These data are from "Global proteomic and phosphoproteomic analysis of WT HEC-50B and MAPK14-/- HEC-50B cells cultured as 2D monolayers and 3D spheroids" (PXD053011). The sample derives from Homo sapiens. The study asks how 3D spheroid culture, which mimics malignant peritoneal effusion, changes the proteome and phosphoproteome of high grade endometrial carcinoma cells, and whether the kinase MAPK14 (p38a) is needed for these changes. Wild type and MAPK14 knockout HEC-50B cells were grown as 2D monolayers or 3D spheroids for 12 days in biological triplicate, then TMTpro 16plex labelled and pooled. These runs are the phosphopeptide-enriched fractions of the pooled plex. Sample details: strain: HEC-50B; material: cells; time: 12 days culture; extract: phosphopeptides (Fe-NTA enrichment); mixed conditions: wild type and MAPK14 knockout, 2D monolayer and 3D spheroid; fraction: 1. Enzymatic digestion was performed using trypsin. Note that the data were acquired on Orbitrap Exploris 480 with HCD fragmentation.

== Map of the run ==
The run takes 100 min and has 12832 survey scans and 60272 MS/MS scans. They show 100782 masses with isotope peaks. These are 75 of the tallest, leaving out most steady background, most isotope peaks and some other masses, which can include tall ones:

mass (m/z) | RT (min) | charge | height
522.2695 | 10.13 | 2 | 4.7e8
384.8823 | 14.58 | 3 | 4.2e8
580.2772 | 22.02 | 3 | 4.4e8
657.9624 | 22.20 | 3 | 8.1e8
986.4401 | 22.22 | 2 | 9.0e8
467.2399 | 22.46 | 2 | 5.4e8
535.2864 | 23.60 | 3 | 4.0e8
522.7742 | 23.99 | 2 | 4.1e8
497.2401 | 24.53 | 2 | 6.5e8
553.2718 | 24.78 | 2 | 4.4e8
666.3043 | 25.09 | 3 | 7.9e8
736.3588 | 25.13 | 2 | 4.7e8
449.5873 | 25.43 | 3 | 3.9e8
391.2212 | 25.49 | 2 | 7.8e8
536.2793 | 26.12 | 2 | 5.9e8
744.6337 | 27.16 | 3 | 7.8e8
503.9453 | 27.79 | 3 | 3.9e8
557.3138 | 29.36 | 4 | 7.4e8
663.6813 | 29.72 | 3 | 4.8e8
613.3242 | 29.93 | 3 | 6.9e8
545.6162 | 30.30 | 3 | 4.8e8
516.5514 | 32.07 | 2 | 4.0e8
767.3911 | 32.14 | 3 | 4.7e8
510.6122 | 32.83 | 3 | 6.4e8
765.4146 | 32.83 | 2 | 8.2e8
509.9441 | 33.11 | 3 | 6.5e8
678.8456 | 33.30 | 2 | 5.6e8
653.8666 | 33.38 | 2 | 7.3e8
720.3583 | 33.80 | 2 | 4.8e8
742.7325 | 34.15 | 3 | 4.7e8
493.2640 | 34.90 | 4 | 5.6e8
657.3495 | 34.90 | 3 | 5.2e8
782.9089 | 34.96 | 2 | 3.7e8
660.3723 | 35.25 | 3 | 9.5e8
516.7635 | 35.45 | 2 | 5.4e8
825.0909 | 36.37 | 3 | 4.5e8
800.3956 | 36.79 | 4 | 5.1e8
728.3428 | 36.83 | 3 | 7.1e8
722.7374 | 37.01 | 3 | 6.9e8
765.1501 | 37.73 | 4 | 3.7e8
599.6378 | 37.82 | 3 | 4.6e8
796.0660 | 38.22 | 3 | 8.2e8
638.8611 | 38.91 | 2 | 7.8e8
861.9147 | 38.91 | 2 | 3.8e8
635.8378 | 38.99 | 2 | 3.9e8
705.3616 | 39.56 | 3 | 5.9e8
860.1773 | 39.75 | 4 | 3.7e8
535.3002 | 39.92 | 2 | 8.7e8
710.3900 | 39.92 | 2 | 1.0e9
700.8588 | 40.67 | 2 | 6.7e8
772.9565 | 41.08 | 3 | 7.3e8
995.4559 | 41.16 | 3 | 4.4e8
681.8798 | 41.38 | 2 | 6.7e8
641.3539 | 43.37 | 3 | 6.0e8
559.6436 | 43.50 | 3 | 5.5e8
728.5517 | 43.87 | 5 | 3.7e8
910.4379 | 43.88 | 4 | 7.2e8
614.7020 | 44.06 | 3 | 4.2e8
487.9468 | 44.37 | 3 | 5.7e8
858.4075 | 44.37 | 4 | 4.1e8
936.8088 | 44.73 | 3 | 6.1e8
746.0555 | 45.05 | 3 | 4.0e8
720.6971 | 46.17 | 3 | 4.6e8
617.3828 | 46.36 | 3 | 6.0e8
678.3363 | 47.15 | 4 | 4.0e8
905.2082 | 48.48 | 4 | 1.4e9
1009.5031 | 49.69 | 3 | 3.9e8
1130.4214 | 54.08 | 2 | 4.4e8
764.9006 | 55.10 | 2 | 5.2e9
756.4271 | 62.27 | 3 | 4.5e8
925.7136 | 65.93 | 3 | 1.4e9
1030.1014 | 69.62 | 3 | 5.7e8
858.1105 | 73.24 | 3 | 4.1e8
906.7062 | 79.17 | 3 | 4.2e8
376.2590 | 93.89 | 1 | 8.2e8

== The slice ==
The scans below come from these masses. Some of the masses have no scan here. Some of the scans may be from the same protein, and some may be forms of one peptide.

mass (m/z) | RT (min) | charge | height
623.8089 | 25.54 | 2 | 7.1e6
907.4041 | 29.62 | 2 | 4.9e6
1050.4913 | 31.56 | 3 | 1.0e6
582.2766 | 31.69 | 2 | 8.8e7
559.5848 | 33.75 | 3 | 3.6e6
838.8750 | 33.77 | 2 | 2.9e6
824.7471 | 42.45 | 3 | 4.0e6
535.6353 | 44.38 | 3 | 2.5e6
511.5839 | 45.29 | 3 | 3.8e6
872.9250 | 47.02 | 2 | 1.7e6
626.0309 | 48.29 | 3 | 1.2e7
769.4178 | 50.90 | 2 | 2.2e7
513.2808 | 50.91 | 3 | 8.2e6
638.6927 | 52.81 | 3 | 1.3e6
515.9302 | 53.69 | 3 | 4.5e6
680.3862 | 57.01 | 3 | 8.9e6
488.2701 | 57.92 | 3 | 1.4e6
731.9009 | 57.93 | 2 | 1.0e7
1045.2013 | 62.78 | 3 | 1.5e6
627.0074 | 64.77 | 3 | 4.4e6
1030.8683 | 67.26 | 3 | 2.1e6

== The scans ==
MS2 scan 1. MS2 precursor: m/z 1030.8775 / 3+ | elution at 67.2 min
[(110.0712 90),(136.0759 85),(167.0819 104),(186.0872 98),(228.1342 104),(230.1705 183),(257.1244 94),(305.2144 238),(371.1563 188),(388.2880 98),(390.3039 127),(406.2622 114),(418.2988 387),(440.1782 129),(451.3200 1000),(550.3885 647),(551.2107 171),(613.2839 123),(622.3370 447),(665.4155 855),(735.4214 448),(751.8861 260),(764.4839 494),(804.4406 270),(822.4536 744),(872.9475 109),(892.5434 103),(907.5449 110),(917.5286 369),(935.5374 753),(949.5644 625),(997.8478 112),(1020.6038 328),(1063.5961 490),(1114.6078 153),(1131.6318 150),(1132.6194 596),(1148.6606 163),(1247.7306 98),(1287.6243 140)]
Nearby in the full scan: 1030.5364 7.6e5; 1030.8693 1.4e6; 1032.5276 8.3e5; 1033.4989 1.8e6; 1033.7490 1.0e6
Identified fragments: 451.3200 is y1 +K[TMTpro]; 550.3885 is y2 +V; 665.4155 is y3 +D; 764.4839 is y4 +V; 892.5434 is y5 +Q; 949.5644 is y6 +G; 1020.6038 is y7 +A; 1148.6606 is y8 +Q; 1247.7306 is y9 +V; 406.2622 is b1 +[TMTpro]-T; 622.3370 is b3 +TD; 735.4214 is b4 +L; 822.4536 is b5 +S; 935.5374 is b6 +I; 1063.5961 is b7 +Q; 1131.6318 is y8-NH3; 804.4406 is b5-H2O; 917.5286 is b6-H2O; 1132.6194 is b8-H3PO4; 907.5449 is a6; 186.0872 is internal GQ; 228.1342 is internal VQ; 257.1244 is internal QAG; 371.1563 is internal PSAD; 613.2839 is internal PSADLE; 305.2144 is intact tag
Candidates, best first:
- [TMTpro]-TTDLSIQS[Phospho]PSADLEVQAGQVDVK[TMTpro] at M+1 [0.85]

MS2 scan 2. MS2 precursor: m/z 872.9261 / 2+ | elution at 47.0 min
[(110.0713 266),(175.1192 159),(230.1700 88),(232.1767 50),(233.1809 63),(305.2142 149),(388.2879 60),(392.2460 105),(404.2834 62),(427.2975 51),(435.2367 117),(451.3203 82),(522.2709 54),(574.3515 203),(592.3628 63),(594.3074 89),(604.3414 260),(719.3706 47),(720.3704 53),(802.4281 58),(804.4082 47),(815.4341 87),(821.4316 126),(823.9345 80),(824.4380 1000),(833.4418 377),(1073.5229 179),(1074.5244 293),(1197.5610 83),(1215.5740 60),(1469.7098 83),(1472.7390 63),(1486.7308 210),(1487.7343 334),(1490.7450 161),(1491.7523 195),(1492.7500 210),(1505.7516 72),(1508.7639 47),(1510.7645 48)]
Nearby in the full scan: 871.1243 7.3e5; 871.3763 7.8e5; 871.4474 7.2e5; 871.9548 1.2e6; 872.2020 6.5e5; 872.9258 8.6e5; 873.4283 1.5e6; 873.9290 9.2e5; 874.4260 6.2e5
Identified fragments: 175.1192 is y1 +R; 604.3414 is y6; 719.3706 is y7 +D; 1073.5229 is y10 +PQE; 392.2460 is b1 +[TMTpro]-S; 574.3515 is b3-H3PO4; 823.9345 is precursor-H3PO4++; 305.2142 is intact tag
Candidates, best first:
- [TMTpro]-SLS[Phospho]PQEDALTGSR [0.90]

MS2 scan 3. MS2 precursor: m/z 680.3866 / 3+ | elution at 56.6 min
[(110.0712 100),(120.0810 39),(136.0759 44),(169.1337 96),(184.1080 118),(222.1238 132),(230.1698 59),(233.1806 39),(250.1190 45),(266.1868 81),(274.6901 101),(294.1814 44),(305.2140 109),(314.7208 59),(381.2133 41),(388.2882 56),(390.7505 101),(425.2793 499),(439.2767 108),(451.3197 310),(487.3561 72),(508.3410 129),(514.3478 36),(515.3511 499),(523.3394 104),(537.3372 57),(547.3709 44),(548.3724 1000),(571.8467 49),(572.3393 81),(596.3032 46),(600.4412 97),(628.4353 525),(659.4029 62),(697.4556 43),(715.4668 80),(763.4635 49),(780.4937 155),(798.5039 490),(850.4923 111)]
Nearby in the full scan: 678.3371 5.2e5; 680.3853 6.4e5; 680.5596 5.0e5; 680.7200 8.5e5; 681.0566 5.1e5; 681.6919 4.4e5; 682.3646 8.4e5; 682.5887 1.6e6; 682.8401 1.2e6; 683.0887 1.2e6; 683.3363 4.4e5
Identified fragments: 451.3197 is y1 +K[TMTpro]; 548.3724 is y2 +P; 274.6901 is y2++; 763.4635 is y4 +SQ; 850.4923 is y5 +S; 572.3393 is y8++ +PPV; 515.3511 is b2 +[TMTpro]-PL; 628.4353 is b3 +I; 715.4668 is b4 +S; 659.4029 is y3-NH3; 697.4556 is b4-H2O; 798.5039 is b5-H3PO4; 487.3561 is a2; 600.4412 is a3; 294.1814 is internal PPV; 381.2133 is internal PPVS; 596.3032 is internal PPVSSQ; 305.2140 is intact tag
Candidates, best first:
- [TMTpro]-PLIST[Phospho]PPVSSQPK[TMTpro] [0.95]

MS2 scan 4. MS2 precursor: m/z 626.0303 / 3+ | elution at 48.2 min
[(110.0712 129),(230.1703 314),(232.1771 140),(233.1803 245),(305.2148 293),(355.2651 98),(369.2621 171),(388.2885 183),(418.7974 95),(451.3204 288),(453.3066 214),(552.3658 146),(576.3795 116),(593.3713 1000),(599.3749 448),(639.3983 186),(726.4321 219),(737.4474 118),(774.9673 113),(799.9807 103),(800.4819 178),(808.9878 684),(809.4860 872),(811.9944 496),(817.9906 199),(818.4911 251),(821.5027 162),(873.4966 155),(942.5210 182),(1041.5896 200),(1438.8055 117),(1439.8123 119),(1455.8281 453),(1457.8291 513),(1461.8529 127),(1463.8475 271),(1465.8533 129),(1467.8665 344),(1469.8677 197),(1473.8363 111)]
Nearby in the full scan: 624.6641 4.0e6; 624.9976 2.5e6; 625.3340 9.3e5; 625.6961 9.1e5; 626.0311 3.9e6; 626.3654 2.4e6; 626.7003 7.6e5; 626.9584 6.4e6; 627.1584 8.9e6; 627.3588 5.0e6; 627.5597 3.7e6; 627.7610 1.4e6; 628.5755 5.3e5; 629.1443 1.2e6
Identified fragments: 451.3204 is y1 +K[TMTpro]; 552.3658 is y2 +T; 639.3983 is y3 +S; 726.4321 is y4 +S; 873.4966 is y5 +F; 369.2621 is b1++ +[TMTpro]-K[TMTpro]; 418.7974 is b2++ +V; 942.5210 is y6-H3PO4; 1041.5896 is y7-H3PO4; 453.3066 is b3-H3PO4++; 593.3713 is precursor-H3PO4+++; 305.2148 is intact tag
Candidates, best first:
- [TMTpro]-K[TMTpro]VS[Phospho]FSSTK[TMTpro] [0.99]

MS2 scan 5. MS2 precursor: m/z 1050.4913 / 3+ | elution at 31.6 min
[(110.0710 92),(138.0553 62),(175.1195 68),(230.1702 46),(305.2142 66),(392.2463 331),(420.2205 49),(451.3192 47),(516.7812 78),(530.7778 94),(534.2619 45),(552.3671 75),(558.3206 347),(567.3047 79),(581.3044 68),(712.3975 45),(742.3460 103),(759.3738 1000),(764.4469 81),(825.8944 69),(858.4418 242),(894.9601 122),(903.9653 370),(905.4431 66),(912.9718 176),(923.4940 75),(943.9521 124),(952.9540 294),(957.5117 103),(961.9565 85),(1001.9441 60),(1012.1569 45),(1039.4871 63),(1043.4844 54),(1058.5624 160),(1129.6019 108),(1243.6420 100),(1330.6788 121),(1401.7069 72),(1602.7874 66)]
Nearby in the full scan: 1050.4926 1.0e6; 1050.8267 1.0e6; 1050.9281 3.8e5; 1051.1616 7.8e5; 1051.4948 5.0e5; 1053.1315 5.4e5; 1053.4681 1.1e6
Identified fragments: 175.1195 is y1 +R; 420.2205 is y4 +SSA; 534.2619 is y5 +N; 759.3738 is y7 +PQ; 858.4418 is y8 +V; 957.5117 is y9 +V; 1058.5624 is y10 +T; 1129.6019 is y11 +A; 1243.6420 is y12 +N; 1330.6788 is y13 +S; 1401.7069 is y14 +A; 1602.7874 is y16 +SN; 392.2463 is b1 +[TMTpro]-S; 742.3460 is y7-NH3; 558.3206 is b3-H3PO4; 712.3975 is b5-H3PO4; 923.4940 is b7-H3PO4; 530.7778 is b8-H3PO4++; 581.3044 is b9-H3PO4++; 825.8944 is b14-H3PO4++; 961.9565 is b17-H3PO4++; 1001.9441 is b17-H2O++; 110.0710 is H immonium; 305.2142 is intact tag
Candidates, best first:
- [TMTpro]-SPS[Phospho]PGPNHTSNSSNASNATVVPQNSSAR [0.98]

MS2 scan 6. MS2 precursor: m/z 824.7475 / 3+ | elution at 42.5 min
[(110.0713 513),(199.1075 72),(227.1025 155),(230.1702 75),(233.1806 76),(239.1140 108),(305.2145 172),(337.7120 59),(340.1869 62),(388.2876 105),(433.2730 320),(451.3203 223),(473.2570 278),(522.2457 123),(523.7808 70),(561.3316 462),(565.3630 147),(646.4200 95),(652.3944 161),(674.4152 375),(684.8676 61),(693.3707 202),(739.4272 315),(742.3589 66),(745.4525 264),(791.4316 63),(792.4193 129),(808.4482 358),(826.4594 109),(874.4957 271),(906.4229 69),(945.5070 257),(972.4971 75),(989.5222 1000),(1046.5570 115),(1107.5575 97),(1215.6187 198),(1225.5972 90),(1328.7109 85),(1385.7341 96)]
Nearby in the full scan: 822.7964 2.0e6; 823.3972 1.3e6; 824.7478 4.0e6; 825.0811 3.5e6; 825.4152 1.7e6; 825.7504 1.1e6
Identified fragments: 451.3203 is y1 +K[TMTpro]; 565.3630 is y2 +N; 652.3944 is y3 +S; 739.4272 is y4 +S; 906.4229 is y5 +S[Phospho]; 522.2457 is y6++ +H; 742.3589 is y10++; 433.2730 is b1 +[TMTpro]-Q; 561.3316 is b2 +Q; 674.4152 is b3 +I; 745.4525 is b4 +A; 874.4957 is b5 +E; 989.5222 is b6 +D; 1215.6187 is b8 +PE; 1328.7109 is b9 +L; 808.4482 is y5-H3PO4; 945.5070 is y6-H3PO4; 473.2570 is y6-H3PO4++; 1046.5570 is y7-H3PO4; 523.7808 is y7-H3PO4++; 1385.7341 is y10-H3PO4; 693.3707 is y10-H3PO4++; 972.4971 is b6-NH3; 646.4200 is a3; 199.1075 is internal PE-CO; 227.1025 is internal PE; 239.1140 is internal TH; 340.1869 is internal PEL; 110.0713 is H immonium; 305.2145 is intact tag
Candidates, best first:
- [TMTpro]-QQIAEDPELTHS[Phospho]SSNK[TMTpro] [0.95]

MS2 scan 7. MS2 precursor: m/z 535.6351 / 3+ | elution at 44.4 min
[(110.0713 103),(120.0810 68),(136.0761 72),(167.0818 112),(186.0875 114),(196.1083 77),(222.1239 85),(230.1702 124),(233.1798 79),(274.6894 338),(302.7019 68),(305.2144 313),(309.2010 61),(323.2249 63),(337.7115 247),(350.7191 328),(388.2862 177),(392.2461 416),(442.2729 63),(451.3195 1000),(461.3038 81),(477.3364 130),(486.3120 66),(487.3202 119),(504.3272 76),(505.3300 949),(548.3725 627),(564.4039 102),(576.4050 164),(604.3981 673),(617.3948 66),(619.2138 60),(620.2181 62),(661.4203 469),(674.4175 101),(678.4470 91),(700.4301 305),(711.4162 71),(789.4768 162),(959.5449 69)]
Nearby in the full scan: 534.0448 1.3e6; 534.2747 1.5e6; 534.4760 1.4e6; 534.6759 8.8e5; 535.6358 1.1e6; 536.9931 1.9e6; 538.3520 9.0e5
Identified fragments: 451.3195 is y1 +K[TMTpro]; 548.3725 is y2 +P; 274.6894 is y2++; 392.2461 is b1 +[TMTpro]-S; 505.3300 is b2 +L; 604.3981 is b3 +V; 661.4203 is b4 +G; 789.4768 is b5 +Q; 617.3948 is y3-H3PO4; 309.2010 is y3-H3PO4++; 487.3202 is b2-H2O; 959.5449 is b7-H3PO4; 477.3364 is a2; 576.4050 is a3; 186.0875 is internal GQ; 305.2144 is intact tag
Candidates, best first:
- [TMTpro]-SLVGQTS[Phospho]PK[TMTpro] [0.98]

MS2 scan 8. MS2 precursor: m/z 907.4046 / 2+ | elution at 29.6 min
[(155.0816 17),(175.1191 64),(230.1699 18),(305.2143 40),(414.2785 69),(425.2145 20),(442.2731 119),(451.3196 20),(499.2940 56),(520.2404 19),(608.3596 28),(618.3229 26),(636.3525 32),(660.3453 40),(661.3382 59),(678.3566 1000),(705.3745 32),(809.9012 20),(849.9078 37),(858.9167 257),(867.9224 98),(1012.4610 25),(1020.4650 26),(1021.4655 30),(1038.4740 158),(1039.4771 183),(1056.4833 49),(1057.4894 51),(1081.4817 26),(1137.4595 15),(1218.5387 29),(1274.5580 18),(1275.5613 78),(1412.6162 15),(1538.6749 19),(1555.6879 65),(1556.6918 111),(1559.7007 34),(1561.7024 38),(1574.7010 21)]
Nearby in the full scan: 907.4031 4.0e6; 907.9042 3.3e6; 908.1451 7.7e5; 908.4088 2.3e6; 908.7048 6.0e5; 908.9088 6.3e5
Identified fragments: 175.1191 is y1 +R; 425.2145 is y3 +SY; 678.3566 is y6 +PGV; 442.2731 is b1 +[TMTpro]-H; 499.2940 is b2 +G; 636.3525 is b3 +H; 660.3453 is y6-H2O; 1274.5580 is y12-H3PO4; 705.3745 is b4-H3PO4; 1038.4740 is b7-H3PO4; 414.2785 is a1; 608.3596 is a3; 155.0816 is internal PG; 305.2143 is intact tag; 1039.4771 is b7-H3PO4 isotope
Candidates, best first:
- [TMTpro]-HGHS[Phospho]MSDPGVSYR [0.75]
- [TMTpro]-HGHSMS[Phospho]DPGVSYR [0.25]
Positional isomers that this scan does not fully resolve.

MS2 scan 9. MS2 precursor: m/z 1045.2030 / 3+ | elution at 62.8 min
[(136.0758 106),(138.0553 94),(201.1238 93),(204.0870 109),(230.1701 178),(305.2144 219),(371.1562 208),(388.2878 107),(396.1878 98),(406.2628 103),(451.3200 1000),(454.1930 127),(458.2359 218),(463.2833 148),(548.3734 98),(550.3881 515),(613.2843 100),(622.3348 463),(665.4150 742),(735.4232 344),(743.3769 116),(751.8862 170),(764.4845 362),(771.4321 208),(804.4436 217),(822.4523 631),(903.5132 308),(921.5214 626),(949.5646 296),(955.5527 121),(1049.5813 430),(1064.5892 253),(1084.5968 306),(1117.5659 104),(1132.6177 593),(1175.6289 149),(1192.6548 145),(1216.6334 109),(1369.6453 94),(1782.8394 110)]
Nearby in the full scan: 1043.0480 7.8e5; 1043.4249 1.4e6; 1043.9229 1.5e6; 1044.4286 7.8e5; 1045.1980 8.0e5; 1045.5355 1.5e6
Identified fragments: 451.3200 is y1 +K[TMTpro]; 550.3881 is y2 +V; 665.4150 is y3 +D; 764.4845 is y4 +V; 949.5646 is y6 +GQ; 1064.5892 is y7 +D; 1192.6548 is y8 +Q; 406.2628 is b1 +[TMTpro]-T; 622.3348 is b3 +TD; 735.4232 is b4 +L; 822.4523 is b5 +S; 921.5214 is b6 +V; 1049.5813 is b7 +Q; 1175.6289 is y8-NH3; 804.4436 is b5-H2O; 903.5132 is b6-H2O; 1132.6177 is b8-H3PO4; 201.1238 is internal LS; 371.1562 is internal PSAD; 613.2843 is internal PSADLE; 305.2144 is intact tag
Candidates, best first:
- [TMTpro]-TTDLSVQT[Phospho]PSADLEVQDGQVDVK[TMTpro] [0.85]
- [TMTpro]-TTDLSVQTPS[Phospho]ADLEVQDGQVDVK[TMTpro] [0.10]
Positional isomers that this scan does not fully resolve.

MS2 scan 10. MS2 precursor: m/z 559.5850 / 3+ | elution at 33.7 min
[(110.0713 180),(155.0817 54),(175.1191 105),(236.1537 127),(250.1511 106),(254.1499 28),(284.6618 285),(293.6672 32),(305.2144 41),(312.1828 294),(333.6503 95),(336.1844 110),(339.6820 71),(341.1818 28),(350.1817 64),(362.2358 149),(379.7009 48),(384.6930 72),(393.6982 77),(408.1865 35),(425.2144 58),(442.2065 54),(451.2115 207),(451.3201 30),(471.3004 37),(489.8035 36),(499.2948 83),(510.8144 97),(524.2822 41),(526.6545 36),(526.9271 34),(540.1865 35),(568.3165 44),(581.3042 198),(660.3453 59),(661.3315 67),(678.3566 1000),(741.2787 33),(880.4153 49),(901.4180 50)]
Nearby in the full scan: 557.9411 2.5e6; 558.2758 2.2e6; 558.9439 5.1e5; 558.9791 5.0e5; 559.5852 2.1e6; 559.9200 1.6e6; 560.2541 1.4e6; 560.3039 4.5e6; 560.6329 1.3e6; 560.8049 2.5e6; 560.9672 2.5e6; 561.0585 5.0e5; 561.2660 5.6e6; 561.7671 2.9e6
Identified fragments: 175.1191 is y1 +R; 425.2144 is y3 +SY; 524.2822 is y4 +V; 581.3042 is y5 +G; 678.3566 is y6 +P; 339.6820 is y6++; 880.4153 is y8 +SD; 362.2358 is b1 +[TMTpro]-G; 499.2948 is b2 +H; 250.1511 is b2++; 333.6503 is b3++ +S[Phospho]; 408.1865 is y3-NH3; 660.3453 is y6-H2O; 661.3315 is y6-NH3; 568.3165 is b3-H3PO4; 284.6618 is b3-H3PO4++; 350.1817 is b4-H3PO4++; 393.6982 is b5-H3PO4++; 901.4180 is b6-H3PO4; 451.2115 is b6-H3PO4++; 471.3004 is a2; 526.9271 is precursor-H3PO4+++; 155.0817 is internal PG; 254.1499 is internal PGV; 341.1818 is internal PGVS; 110.0713 is H immonium; 305.2144 is intact tag
Candidates, best first:
- [TMTpro]-GHS[Phospho]MSDPGVSYR [0.99]

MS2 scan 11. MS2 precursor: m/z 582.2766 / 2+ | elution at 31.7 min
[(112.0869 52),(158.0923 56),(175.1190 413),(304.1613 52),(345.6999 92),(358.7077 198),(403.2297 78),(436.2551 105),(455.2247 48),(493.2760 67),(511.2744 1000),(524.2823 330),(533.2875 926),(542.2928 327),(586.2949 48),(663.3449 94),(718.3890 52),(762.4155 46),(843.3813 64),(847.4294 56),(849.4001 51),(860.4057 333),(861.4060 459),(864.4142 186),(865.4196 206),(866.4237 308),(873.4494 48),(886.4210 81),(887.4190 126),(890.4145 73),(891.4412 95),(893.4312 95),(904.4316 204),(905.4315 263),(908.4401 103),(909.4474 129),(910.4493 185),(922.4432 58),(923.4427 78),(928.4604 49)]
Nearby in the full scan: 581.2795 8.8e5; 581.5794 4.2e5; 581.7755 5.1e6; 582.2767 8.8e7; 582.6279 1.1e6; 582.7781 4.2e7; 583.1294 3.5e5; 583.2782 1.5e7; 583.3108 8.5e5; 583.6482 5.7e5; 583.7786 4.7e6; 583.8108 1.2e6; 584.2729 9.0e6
Identified fragments: 175.1190 is y1 +R; 304.1613 is y2 +E; 403.2297 is y3 +V; 436.2551 is b1 +[TMTpro]-M; 493.2760 is b2 +G; 158.0923 is y1-NH3; 663.3449 is b4-H3PO4; 762.4155 is b5-H3PO4; 533.2875 is precursor-H3PO4++; 112.0869 is R-NH3 immonium
Candidates, best first:
- [TMTpro]-MGTS[Phospho]VER [0.75]
- [TMTpro]-MGT[Phospho]SVER [0.20]
Positional isomers that this scan does not fully resolve.

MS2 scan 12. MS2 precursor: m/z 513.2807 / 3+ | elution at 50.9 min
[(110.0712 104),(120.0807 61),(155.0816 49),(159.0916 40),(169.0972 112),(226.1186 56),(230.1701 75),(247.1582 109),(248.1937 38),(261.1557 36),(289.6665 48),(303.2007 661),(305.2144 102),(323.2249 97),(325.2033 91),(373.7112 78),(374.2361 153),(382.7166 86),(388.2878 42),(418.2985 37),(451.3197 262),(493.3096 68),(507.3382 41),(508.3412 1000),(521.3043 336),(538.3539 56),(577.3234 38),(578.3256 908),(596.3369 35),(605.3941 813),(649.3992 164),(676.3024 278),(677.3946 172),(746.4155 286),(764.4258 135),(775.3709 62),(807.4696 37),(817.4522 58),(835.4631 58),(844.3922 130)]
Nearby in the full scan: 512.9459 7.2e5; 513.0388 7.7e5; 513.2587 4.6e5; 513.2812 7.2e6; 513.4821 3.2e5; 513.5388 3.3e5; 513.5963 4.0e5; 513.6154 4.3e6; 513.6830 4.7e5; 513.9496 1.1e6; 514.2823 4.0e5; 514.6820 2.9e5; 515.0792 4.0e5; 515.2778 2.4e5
Identified fragments: 451.3197 is y1 +K[TMTpro]; 508.3412 is y2 +G; 605.3941 is y3 +P; 303.2007 is y3++; 676.3024 is b3 +[TMTpro]-S[Phospho]FG; 775.3709 is b4 +V; 521.3043 is b2-H3PO4; 578.3256 is b3-H3PO4; 677.3946 is b4-H3PO4; 764.4258 is b5-H3PO4; 844.3922 is b5-H2O; 835.4631 is b6-H3PO4; 155.0816 is internal PG; 169.0972 is internal AP; 226.1186 is internal APG; 120.0807 is F immonium; 305.2144 is intact tag
Candidates, best first:
- [TMTpro]-S[Phospho]FGVSAPGK[TMTpro] [0.99]

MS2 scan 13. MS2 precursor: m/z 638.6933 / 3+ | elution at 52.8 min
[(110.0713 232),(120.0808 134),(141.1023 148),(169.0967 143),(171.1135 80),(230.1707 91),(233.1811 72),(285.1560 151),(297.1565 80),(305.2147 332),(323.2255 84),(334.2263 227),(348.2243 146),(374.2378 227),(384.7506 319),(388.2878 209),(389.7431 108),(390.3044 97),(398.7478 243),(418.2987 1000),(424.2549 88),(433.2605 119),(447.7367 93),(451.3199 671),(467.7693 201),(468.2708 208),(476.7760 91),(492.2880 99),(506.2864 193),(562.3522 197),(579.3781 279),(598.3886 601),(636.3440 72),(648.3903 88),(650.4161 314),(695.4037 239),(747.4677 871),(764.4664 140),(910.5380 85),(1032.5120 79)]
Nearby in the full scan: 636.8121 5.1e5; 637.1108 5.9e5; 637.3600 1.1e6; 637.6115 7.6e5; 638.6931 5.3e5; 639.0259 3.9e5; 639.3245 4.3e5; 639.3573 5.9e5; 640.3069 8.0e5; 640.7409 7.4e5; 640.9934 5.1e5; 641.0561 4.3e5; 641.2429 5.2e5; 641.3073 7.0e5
Identified fragments: 451.3199 is y1 +K[TMTpro]; 579.3781 is y2 +Q; 650.4161 is y3 +A; 747.4677 is y4 +P; 374.2378 is y4++; 418.2987 is b1 +[TMTpro]-L; 562.3522 is y2-NH3; 598.3886 is b3-H3PO4; 390.3044 is a1; 141.1023 is internal PA-CO; 169.0967 is internal PA; 297.1565 is internal PAQ; 305.2147 is intact tag
Candidates, best first:
- [TMTpro]-LPT[Phospho]PTSSVPAQK[TMTpro] [0.98]

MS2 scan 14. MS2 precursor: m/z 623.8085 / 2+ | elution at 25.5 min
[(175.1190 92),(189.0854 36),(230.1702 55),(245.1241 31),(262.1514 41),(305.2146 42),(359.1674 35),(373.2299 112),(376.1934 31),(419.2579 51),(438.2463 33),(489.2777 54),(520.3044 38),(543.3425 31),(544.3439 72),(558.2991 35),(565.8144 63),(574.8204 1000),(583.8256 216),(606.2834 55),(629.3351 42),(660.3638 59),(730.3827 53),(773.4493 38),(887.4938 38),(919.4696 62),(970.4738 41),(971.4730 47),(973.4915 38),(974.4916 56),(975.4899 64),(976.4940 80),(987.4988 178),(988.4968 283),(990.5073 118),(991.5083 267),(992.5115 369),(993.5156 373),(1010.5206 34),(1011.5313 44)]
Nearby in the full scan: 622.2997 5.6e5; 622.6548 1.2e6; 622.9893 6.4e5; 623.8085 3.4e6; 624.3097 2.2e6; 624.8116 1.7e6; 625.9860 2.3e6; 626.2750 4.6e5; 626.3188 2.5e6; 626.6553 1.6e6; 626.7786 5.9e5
Identified fragments: 175.1190 is y1 +R; 262.1514 is y2 +S; 376.1934 is y3 +N; 489.2777 is y4 +L; 419.2579 is b1 +[TMTpro]-N; 520.3044 is b2 +T; 245.1241 is y2-NH3; 359.1674 is y3-NH3; 558.2991 is y5-H3PO4; 629.3351 is y6-H3PO4; 730.3827 is y7-H3PO4; 660.3638 is b4-H3PO4; 773.4493 is b5-H3PO4; 887.4938 is b6-H3PO4; 574.8204 is precursor-H3PO4++; 305.2146 is intact tag
Candidates, best first:
- [TMTpro]-NTAS[Phospho]LNSR [0.99]

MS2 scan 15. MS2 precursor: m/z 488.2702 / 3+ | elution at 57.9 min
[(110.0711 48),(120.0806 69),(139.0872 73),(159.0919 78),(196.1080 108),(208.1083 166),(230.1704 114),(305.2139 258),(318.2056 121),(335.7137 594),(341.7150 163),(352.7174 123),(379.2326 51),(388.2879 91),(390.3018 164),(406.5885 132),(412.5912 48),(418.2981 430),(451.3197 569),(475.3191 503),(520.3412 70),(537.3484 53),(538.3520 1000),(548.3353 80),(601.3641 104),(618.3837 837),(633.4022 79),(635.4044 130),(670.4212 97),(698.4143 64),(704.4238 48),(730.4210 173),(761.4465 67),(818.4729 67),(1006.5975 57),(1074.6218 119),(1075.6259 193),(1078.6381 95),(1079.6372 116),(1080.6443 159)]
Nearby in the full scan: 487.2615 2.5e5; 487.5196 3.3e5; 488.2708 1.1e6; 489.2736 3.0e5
Identified fragments: 451.3197 is y1 +K[TMTpro]; 538.3520 is y2 +S; 635.4044 is y3 +P; 318.2056 is y3++; 418.2981 is b1 +[TMTpro]-L; 475.3191 is b2 +G; 520.3412 is y2-H2O; 618.3837 is y3-NH3; 704.4238 is y4-H3PO4; 352.7174 is y4-H3PO4++; 730.4210 is b4-H3PO4; 390.3018 is a1; 633.4022 is a3; 159.0919 is W immonium; 305.2139 is intact tag
Candidates, best first:
- [TMTpro]-LGWS[Phospho]PSK[TMTpro] [0.99]

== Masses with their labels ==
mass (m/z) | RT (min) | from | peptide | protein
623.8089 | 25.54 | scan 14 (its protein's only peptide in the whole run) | [TMTpro]-NTAS[Phospho]LNSR | KRIT1 (rests on one peptide)
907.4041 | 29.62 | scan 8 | [TMTpro]-HGHS[Phospho]MSDPGVSYR (site uncertain) | PDHA1 (or a close relative)
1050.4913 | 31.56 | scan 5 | [TMTpro]-SPS[Phospho]PGPNHTSNSSNASNATVVPQNSSAR | WAC
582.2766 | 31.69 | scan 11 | [TMTpro]-MGTS[Phospho]VER (site uncertain) | PDHA1
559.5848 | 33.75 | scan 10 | [TMTpro]-GHS[Phospho]MSDPGVSYR | PDHA1 (or a close relative)
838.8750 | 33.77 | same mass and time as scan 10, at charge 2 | [TMTpro]-GHS[Phospho]MSDPGVSYR | PDHA1 (or a close relative)
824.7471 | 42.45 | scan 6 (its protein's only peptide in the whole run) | [TMTpro]-QQIAEDPELTHS[Phospho]SSNK[TMTpro] | RAB23 (rests on one peptide)
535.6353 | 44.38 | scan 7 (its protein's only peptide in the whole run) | [TMTpro]-SLVGQTS[Phospho]PK[TMTpro] | NOP58 (rests on one peptide)
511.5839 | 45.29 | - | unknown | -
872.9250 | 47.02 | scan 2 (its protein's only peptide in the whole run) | [TMTpro]-SLS[Phospho]PQEDALTGSR | MOCOS (rests on one peptide)
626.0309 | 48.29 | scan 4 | [TMTpro]-K[TMTpro]VS[Phospho]FSSTK[TMTpro] | AHNAK2
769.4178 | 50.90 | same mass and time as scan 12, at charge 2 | [TMTpro]-S[Phospho]FGVSAPGK[TMTpro] | AHNAK2
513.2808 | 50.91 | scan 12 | [TMTpro]-S[Phospho]FGVSAPGK[TMTpro] | AHNAK2
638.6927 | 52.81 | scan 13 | [TMTpro]-LPT[Phospho]PTSSVPAQK[TMTpro] | WAC
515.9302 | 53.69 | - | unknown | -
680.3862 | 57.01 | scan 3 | [TMTpro]-PLIST[Phospho]PPVSSQPK[TMTpro] | WAC
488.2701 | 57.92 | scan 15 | [TMTpro]-LGWS[Phospho]PSK[TMTpro] | AHNAK2
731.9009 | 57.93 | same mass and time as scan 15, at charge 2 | [TMTpro]-LGWS[Phospho]PSK[TMTpro] | AHNAK2
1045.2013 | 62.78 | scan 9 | [TMTpro]-TTDLSVQT[Phospho]PSADLEVQDGQVDVK[TMTpro] (site uncertain) | AHNAK2
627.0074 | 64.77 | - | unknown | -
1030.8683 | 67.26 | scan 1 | [TMTpro]-TTDLSIQS[Phospho]PSADLEVQAGQVDVK[TMTpro] at M+1 | AHNAK2

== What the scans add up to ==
- Scans 1, 4, 9, 12 and 15: 5 peptides of Protein AHNAK2 (AHNAK2, Q8IVF2). These scans cover residues 590-596, 720-742, 842-850, 4178-4200 and 4708-4715 of its 5795 residues.
- Scans 3, 5 and 13: 3 peptides of WW domain-containing adapter protein with coiled-coil (WAC, Q9BTA9). These scans cover residues 291-302, 467-479 and 523-550 of its 647 residues.
- Scans 8, 10 and 11: 3 peptides of Pyruvate dehydrogenase E1 component subunit alpha, somatic form, mitochondrial (PDHA1, P08559). These scans cover residues 229-235 and 290-302 of its 390 residues. 2 of the peptides could also come from a close relative.